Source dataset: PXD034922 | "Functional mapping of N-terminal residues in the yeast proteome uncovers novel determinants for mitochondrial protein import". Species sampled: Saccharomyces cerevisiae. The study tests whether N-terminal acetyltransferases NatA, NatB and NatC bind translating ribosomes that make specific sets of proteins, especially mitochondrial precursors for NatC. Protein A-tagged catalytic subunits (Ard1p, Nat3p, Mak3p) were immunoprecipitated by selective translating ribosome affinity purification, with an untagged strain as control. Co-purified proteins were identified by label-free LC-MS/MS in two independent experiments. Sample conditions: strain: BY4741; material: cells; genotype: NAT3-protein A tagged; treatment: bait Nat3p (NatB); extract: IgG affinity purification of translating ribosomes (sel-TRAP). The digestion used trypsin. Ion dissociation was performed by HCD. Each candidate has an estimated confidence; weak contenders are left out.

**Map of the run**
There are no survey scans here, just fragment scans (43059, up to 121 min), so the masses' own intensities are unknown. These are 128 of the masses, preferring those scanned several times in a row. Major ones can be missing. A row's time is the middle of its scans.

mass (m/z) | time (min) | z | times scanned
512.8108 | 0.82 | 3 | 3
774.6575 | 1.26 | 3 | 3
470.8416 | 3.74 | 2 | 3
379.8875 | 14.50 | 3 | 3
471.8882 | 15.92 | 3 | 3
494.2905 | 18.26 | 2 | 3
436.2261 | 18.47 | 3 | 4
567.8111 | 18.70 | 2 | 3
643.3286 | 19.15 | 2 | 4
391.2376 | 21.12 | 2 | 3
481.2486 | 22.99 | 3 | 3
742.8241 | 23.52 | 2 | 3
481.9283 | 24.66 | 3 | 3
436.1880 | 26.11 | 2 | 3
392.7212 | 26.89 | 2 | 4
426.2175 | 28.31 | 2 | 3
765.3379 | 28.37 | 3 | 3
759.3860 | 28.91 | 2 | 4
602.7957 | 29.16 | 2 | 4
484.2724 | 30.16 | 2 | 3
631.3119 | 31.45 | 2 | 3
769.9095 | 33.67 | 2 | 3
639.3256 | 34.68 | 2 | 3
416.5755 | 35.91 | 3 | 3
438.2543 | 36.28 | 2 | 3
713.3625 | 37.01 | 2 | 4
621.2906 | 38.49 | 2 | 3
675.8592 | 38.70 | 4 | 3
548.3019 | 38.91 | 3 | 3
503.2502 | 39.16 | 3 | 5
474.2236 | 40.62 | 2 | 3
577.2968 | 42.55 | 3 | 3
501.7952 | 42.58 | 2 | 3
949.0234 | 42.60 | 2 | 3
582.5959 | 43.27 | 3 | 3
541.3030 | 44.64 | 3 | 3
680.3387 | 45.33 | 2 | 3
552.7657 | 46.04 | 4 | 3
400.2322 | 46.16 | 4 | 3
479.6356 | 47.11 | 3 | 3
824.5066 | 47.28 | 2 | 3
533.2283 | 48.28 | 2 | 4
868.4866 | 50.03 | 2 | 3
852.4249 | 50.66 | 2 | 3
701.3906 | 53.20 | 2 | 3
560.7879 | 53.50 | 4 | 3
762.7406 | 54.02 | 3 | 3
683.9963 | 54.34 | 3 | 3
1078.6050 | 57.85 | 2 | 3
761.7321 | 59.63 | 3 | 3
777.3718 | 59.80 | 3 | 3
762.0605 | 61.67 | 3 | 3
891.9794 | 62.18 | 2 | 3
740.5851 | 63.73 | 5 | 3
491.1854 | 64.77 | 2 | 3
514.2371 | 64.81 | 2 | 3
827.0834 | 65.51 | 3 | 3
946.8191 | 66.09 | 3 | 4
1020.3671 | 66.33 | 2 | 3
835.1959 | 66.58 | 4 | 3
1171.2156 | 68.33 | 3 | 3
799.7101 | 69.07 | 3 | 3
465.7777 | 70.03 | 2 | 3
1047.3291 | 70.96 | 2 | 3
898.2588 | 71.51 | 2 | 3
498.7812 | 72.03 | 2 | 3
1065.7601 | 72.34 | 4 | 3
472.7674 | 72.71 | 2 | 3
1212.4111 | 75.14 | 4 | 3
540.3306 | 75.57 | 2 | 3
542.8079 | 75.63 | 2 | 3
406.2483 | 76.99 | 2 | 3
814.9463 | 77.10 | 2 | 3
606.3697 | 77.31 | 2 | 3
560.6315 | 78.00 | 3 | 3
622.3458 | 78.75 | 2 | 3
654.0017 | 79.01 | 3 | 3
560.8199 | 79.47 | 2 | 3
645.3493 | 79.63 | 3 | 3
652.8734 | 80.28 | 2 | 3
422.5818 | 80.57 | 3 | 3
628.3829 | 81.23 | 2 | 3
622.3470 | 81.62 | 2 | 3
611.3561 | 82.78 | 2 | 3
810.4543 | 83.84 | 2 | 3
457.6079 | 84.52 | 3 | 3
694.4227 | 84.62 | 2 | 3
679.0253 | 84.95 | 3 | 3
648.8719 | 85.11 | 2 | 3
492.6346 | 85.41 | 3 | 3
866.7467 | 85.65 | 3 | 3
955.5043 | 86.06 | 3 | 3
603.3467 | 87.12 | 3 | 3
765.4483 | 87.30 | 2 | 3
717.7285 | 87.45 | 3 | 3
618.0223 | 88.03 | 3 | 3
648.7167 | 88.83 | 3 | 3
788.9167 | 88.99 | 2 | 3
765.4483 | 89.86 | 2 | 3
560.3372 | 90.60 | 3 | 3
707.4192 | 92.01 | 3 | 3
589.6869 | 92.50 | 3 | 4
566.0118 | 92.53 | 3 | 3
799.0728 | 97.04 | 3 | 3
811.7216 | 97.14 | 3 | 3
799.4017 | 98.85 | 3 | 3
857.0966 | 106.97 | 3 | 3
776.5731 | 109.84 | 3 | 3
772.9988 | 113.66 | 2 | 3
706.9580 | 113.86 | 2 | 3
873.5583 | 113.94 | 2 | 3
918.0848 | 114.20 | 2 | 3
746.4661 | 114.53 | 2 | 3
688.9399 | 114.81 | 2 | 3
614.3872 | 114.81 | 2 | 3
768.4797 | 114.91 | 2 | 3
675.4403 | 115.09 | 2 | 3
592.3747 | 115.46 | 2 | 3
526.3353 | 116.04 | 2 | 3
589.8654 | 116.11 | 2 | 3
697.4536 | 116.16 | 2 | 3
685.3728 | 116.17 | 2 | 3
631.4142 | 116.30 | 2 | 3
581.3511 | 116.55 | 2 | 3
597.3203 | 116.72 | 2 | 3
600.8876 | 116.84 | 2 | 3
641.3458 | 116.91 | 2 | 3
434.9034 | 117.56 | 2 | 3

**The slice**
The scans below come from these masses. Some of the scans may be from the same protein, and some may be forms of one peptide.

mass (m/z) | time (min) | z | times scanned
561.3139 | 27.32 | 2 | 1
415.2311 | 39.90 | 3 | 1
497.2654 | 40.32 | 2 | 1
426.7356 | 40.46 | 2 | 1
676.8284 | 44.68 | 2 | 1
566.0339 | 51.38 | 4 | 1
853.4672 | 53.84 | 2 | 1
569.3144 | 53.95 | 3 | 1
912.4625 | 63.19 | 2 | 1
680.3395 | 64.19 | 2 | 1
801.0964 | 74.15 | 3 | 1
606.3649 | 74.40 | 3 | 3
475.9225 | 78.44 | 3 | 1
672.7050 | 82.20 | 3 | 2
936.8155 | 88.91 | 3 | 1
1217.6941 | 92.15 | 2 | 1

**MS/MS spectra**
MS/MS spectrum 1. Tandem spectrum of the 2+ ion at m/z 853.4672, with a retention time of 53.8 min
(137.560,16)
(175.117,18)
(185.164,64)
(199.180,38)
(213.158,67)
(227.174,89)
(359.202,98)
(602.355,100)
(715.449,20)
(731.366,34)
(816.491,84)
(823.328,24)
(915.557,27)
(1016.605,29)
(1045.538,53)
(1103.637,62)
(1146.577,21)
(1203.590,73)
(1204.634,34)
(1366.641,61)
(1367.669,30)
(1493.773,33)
Ion assignments:
y1: 175.117
a2: 185.164
internal LI-CO: 199.180
b2: 213.158
internal LI: 227.174
y6: 602.355
y7: 715.449
y8: 816.491
y9: 915.557
y10: 1016.605
y11: 1103.637
y15: 1493.773
Suggested sequence: VLSSDTSTVTIGSGLIR [very strong]
Source protein: Nucleolar pre-ribosomal-associated protein 1 (URB1, P34241)

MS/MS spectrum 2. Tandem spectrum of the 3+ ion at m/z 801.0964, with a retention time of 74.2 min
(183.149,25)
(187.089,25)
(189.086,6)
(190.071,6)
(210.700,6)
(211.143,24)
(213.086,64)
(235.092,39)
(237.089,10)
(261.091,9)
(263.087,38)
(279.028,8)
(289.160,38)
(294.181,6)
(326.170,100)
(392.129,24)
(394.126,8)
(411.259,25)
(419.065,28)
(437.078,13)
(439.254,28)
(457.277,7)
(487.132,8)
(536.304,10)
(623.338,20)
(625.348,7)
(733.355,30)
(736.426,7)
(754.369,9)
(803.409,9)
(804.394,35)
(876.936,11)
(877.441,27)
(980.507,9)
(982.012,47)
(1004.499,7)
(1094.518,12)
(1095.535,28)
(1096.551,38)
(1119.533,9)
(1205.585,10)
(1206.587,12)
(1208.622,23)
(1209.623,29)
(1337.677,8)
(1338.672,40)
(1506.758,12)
Ion assignments:
a2: 183.149
b2: 211.143
y2: 289.160
b3: 326.170
a4: 411.259
b4: 439.254
internal PIFV: 457.277
b5: 536.304
y6: 733.355
y15 2+: 803.409
y7: 804.394
y16 2+: 876.936
y18 2+: 982.012
y9: 1004.499
y11: 1205.585
y11 isotope: 1206.587
y14: 1506.758
Suggested sequence: IPDLPIFVSTLSNSLASNKDNR [very strong]
Source protein: Nucleolar pre-ribosomal-associated protein 1 (URB1, P34241)

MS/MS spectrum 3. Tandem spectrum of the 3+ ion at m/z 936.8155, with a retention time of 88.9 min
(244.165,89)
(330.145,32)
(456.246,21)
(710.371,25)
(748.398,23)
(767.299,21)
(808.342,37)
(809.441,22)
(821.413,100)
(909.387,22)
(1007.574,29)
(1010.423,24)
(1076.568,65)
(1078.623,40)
Ion assignments:
y2: 244.165
internal LENV: 456.246
y7: 808.342
y8: 909.387
b9: 1007.574
y9: 1010.423
b10: 1078.623
Suggested sequence: ILENVPELVAPYSIFLTTN(+0.98)GNYDPK [moderate]; alternatively ILENVPELVAPYSIFLTTNGN(+0.98)YDPK [very weak]
The site of the modification is ambiguous.
Source protein: Nucleolar pre-ribosomal-associated protein 1 (URB1, P34241)

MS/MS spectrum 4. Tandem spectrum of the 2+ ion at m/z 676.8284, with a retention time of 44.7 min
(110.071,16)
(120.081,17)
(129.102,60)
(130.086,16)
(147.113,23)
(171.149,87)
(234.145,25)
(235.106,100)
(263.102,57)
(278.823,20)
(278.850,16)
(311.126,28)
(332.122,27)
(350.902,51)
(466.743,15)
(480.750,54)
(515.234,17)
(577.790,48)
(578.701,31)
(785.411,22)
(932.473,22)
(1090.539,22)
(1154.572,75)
Ion assignments:
immonium H: 110.071
immonium F: 120.081
y1-H2O: 129.102
y1-NH3: 130.086
y1: 147.113
y2: 234.145
a2: 235.106
b2: 263.102
b3-H2O: 332.122
y8 2+: 466.743
y7: 785.411
y8: 932.473
y10: 1090.539
Suggested sequence: DFSAFAHETISK [strong]
Source protein: Nucleolar pre-ribosomal-associated protein 1 (URB1, P34241)

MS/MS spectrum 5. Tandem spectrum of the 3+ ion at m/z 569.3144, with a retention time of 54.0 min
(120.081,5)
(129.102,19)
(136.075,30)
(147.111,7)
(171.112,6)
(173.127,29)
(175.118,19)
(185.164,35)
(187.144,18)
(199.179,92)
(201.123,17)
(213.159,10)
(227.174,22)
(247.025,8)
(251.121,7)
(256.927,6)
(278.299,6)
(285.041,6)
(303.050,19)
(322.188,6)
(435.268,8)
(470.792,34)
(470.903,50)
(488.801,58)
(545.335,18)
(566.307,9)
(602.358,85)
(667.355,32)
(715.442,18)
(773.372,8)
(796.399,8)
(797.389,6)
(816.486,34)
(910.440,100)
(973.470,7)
Same neutral mass as scan 1, at another charge and at about the same time. Shared peaks include scan 1's b2, y1, y6, y7 and y8.
Ion assignments:
y1: 175.118
a2: 185.164
b2: 213.159
y5: 545.335
y6: 602.358
y7: 715.442
b8-H2O: 773.372
y8: 816.486
b10-H2O: 973.470
Suggested sequence: VLSSDTSTVTIGSGLIR [strong]
Source protein: Nucleolar pre-ribosomal-associated protein 1 (URB1, P34241)

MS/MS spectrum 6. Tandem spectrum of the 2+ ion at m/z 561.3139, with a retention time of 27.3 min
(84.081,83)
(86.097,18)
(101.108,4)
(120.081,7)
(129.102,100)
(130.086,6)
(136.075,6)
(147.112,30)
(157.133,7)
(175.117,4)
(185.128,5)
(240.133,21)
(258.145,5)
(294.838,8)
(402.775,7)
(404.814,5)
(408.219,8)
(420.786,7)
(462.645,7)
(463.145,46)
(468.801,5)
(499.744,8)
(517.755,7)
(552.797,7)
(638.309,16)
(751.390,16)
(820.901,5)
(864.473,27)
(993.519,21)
Ion assignments:
immonium K-NH3: 84.081
immonium L/I: 86.097
a1: 101.108
immonium F: 120.081
y1-H2O: 129.102
y1-NH3: 130.086
y1: 147.112
b2-H2O: 240.133
b2: 258.145
y3: 408.219
parent-NH3 2+: 552.797
y5: 638.309
y6: 751.390
y7: 864.473
y8: 993.519
Suggested sequence: KELLTENFK [very strong]
Source protein: Nucleolar pre-ribosomal-associated protein 1 (URB1, P34241)

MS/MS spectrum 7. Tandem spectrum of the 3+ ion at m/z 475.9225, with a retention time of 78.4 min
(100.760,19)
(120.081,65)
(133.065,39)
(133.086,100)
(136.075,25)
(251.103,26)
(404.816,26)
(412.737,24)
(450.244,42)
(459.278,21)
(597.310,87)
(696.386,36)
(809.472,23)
Ion assignments:
immonium F: 120.081
immonium Y: 136.075
a2: 251.103
y3: 450.244
y4: 597.310
y5: 696.386
y6: 809.472
Suggested sequence: DYQPLIVFFQR [strong]
Source protein: Nucleolar pre-ribosomal-associated protein 1 (URB1, P34241)

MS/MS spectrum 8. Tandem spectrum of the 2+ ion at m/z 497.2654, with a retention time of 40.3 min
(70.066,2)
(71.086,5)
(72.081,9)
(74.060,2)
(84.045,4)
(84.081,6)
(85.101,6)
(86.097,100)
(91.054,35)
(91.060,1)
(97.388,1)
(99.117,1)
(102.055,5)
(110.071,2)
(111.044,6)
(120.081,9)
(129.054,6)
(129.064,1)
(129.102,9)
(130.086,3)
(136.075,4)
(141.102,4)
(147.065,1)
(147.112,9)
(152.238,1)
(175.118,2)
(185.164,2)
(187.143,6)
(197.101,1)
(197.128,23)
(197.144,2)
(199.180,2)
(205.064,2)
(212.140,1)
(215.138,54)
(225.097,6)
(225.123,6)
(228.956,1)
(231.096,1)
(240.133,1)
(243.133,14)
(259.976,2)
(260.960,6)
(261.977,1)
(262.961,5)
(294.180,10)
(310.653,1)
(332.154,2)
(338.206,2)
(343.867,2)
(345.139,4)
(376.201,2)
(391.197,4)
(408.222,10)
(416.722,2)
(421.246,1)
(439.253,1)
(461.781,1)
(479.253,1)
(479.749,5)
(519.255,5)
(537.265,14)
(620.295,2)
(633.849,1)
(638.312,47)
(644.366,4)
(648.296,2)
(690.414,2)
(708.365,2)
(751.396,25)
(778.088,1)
Relative to scan 6, the neutral mass is about 128.10 Da lighter. The peaks in common include scan 6's y1, y3, y5 and y6.
Ion assignments:
immonium T: 74.060
immonium E-H2O: 84.045
immonium K-NH3: 84.081
immonium L/I: 86.097
a1: 102.055
immonium F: 120.081
y1-H2O: 129.102
y1-NH3: 130.086
y1: 147.112
a2: 215.138
b2-H2O: 225.123
internal TE: 231.096
b2: 243.133
y2: 294.180
y5-H2O 2+: 310.653
b3-H2O: 338.206
internal TEN: 345.139
y6 2+: 376.201
y3-NH3: 391.197
y3: 408.222
b4-H2O: 439.253
y4-H2O: 519.255
y4: 537.265
y5: 638.312
y6: 751.396
Suggested sequence: ELLTENFK [very strong]
Source protein: Nucleolar pre-ribosomal-associated protein 1 (URB1, P34241)

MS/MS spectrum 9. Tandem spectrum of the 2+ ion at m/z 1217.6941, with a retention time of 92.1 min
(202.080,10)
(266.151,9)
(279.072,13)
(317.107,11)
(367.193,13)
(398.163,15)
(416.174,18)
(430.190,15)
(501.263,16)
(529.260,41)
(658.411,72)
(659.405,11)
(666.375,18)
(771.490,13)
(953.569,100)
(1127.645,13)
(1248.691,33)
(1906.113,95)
Ion assignments:
internal SN: 202.080
internal DSN: 317.107
internal PPAT: 367.193
b4-H2O: 398.163
b4: 416.174
internal DSNI: 430.190
a5: 501.263
b5: 529.260
y6: 658.411
y7: 771.490
y18 2+: 953.569
y10: 1127.645
y18: 1906.113
Suggested sequence: VDSNIPPATSLVIENILPSLLTK [weak]
Source protein: Nucleolar pre-ribosomal-associated protein 1 (URB1, P34241), if the peptide is right

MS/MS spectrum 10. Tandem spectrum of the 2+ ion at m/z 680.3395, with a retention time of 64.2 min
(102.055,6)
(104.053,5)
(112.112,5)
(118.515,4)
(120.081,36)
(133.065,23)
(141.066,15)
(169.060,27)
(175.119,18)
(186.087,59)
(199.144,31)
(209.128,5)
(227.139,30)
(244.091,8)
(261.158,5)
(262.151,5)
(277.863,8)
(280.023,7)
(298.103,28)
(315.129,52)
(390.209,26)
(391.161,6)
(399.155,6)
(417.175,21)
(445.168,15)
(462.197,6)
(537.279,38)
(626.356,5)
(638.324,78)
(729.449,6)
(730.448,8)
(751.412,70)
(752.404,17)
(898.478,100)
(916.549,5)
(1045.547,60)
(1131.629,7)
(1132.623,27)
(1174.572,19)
Ion assignments:
immonium E: 102.055
immonium F: 120.081
b2-NH3: 169.060
y1: 175.119
b2: 186.087
internal NE: 244.091
internal FL: 261.158
y2: 262.151
b3-NH3: 298.103
b3: 315.129
y4: 390.209
internal NEF: 391.161
b4-NH3: 445.168
b4: 462.197
y5: 537.279
y6: 638.324
y7: 751.412
y8: 898.478
y9: 1045.547
Suggested sequence: ANEFFLTFGASR [very strong]
Source protein: Nucleolar pre-ribosomal-associated protein 1 (URB1, P34241)

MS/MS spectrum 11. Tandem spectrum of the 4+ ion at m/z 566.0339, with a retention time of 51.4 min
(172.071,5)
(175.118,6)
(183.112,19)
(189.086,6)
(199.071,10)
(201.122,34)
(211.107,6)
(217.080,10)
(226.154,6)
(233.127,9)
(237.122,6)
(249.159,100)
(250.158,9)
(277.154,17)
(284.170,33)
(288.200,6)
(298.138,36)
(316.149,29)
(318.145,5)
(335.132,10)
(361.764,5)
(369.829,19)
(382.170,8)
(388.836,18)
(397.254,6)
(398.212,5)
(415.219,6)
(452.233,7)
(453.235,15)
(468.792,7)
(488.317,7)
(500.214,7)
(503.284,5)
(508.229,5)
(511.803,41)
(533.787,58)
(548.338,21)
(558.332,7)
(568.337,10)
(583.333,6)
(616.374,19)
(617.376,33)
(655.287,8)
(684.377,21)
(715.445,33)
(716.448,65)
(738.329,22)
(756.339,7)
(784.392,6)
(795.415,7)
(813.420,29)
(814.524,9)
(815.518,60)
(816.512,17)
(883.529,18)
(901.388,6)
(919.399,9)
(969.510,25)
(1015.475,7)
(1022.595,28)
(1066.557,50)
Ion assignments:
a2: 249.159
b2: 277.154
y2: 284.170
internal YPG: 318.145
y3: 397.254
y6-H2O 2+: 398.212
b9-NH3 2+: 508.229
y9 2+: 533.787
y4: 583.333
y5: 684.377
y6-H2O: 795.415
y6: 813.420
y8: 969.510
y9: 1066.557
Suggested sequence: YIAAHNNFTYPGVETWLHK [strong]
Source protein: Nucleolar pre-ribosomal-associated protein 1 (URB1, P34241)

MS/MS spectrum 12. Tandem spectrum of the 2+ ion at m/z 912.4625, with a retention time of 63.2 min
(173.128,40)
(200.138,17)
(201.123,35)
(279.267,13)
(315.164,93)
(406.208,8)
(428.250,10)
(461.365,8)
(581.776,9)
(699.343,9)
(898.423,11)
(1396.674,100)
Ion assignments:
a2: 173.128
b2: 201.123
b3: 315.164
y3: 406.208
b4: 428.250
y7: 898.423
y12: 1396.674
Suggested sequence: SINLPSSNIYTDIMQK [strong]
Source protein: Nucleolar pre-ribosomal-associated protein 1 (URB1, P34241)

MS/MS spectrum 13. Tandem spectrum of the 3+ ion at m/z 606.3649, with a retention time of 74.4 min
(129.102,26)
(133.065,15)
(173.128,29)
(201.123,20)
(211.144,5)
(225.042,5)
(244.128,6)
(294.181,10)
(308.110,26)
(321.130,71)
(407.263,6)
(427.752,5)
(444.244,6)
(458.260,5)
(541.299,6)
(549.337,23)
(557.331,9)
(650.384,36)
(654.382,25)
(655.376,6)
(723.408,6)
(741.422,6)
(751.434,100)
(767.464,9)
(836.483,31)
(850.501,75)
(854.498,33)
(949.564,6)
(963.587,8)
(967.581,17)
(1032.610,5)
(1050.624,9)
Ion assignments:
y1-H2O: 129.102
internal LS-CO: 173.128
internal LS: 201.123
internal PL: 211.144
internal KD: 244.128
y2: 294.181
y3: 407.263
b8 2+: 427.752
b4: 444.244
b5: 541.299
y5: 549.337
y6: 650.384
b6: 654.382
y7: 751.434
b7: 767.464
b8-H2O: 836.483
y8: 850.501
b8: 854.498
b9-H2O: 949.564
y9: 963.587
b9: 967.581
y10-H2O: 1032.610
y10: 1050.624
Suggested sequence: IKDSPLLSIVTTAALFK [very strong]
Source protein: Nucleolar pre-ribosomal-associated protein 1 (URB1, P34241)

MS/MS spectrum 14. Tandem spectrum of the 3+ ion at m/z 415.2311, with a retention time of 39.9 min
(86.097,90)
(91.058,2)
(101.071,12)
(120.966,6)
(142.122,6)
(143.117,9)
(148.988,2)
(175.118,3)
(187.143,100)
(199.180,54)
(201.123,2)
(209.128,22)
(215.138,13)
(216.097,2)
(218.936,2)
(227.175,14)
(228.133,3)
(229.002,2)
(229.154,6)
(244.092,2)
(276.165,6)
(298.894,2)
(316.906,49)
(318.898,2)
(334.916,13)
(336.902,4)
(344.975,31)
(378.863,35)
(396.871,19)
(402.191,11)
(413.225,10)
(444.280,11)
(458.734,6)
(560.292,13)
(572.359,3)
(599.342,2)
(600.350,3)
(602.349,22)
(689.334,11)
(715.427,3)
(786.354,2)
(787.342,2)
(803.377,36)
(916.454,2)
Ion assignments:
immonium L/I: 86.097
y1: 175.118
a2: 187.143
internal IL-CO: 199.180
b2: 215.138
internal NE-CO: 216.097
internal IL: 227.175
internal LN: 228.133
internal NE: 244.092
y2: 276.165
y6 2+: 402.191
y3: 413.225
y7 2+: 458.734
y4: 560.292
y5: 689.334
y6-NH3: 786.354
y6: 803.377
y7: 916.454
Suggested sequence: TILLNEFHTR [very strong]
Source protein: Nucleolar pre-ribosomal-associated protein 1 (URB1, P34241)

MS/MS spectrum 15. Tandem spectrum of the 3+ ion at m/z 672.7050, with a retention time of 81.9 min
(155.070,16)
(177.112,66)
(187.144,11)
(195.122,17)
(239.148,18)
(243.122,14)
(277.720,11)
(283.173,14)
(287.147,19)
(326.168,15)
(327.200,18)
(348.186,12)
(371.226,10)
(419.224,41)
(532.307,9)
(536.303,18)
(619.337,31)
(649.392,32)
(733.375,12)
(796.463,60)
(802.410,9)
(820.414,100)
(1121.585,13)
Against scan 2, this peptide measures about 385.17 Da lighter. Recurring here: that scan's b3 and b5. Moved by the same mass: that scan's y6 to 348.186 (y3 here), y7 to 419.224 (y4 here), y9 to 619.337 (y6 here), y11 to 820.414 (y8 here), y14 to 1121.585 (y11 here).
Ion assignments:
b3: 326.168
y3: 348.186
y4: 419.224
y5: 532.307
b5: 536.303
y6: 619.337
b6: 649.392
y7: 733.375
b7: 796.463
y8-H2O: 802.410
y8: 820.414
y11: 1121.585
Suggested sequence: IPDLPIFVSTLSNSLASNK [very strong]
Source protein: Nucleolar pre-ribosomal-associated protein 1 (URB1, P34241)

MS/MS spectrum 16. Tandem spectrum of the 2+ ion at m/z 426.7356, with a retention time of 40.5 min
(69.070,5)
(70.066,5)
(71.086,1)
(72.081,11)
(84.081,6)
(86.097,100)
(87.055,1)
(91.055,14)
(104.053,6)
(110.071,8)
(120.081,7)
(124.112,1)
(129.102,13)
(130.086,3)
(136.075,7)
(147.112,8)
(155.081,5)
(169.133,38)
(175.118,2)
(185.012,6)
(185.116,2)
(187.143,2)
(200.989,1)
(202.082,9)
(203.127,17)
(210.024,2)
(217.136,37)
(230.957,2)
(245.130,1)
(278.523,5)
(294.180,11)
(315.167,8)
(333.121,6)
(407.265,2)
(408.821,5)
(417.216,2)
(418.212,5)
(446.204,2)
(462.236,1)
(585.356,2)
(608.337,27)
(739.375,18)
Ion assignments:
immonium K-NH3: 84.081
immonium L/I: 86.097
immonium N: 87.055
immonium M: 104.053
immonium F: 120.081
y1-H2O: 129.102
y1-NH3: 130.086
y1: 147.112
internal SN: 202.082
a2: 217.136
b2: 245.130
y2: 294.180
internal SNL: 315.167
internal MSN: 333.121
y3: 407.265
a4: 418.212
b4: 446.204
internal SNLF: 462.236
y5: 608.337
y6: 739.375
Suggested sequence: IMSNLFK [very strong]
Source protein: Nucleolar pre-ribosomal-associated protein 1 (URB1, P34241)

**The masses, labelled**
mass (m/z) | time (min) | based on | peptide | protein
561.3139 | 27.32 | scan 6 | KELLTENFK | URB1
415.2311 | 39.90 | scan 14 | TILLNEFHTR | URB1
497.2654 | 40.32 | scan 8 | ELLTENFK | URB1
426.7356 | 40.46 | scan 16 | IMSNLFK | URB1
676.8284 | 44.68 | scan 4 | DFSAFAHETISK | URB1
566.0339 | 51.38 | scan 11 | YIAAHNNFTYPGVETWLHK | URB1
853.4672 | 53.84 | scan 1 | VLSSDTSTVTIGSGLIR | URB1
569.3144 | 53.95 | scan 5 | VLSSDTSTVTIGSGLIR | URB1
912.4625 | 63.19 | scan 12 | SINLPSSNIYTDIMQK | URB1
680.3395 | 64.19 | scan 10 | ANEFFLTFGASR | URB1
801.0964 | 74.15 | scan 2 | IPDLPIFVSTLSNSLASNKDNR | URB1
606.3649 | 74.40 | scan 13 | IKDSPLLSIVTTAALFK | URB1
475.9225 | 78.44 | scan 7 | DYQPLIVFFQR | URB1
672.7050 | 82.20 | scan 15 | IPDLPIFVSTLSNSLASNK | URB1
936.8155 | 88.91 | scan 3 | ILENVPELVAPYSIFLTTN(+0.98)GNYDPK (site uncertain) | URB1
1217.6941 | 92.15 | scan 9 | VDSNIPPATSLVIENILPSLLTK (uncertain) | URB1, if the peptide is right

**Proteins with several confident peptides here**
- Scans 1, 2, 3, 4, 5, 6, 7, 8, 10, 11, 12, 13, 14, 15 and 16: 14 peptides of Nucleolar pre-ribosomal-associated protein 1 (URB1, P34241). These scans cover residues 47-57, 92-108, 210-225, 285-296, 359-383, 478-509, 531-546, 1050-1066, 1072-1083 and 1142-1160 of its 1764 residues. Scan 9 may belong here too.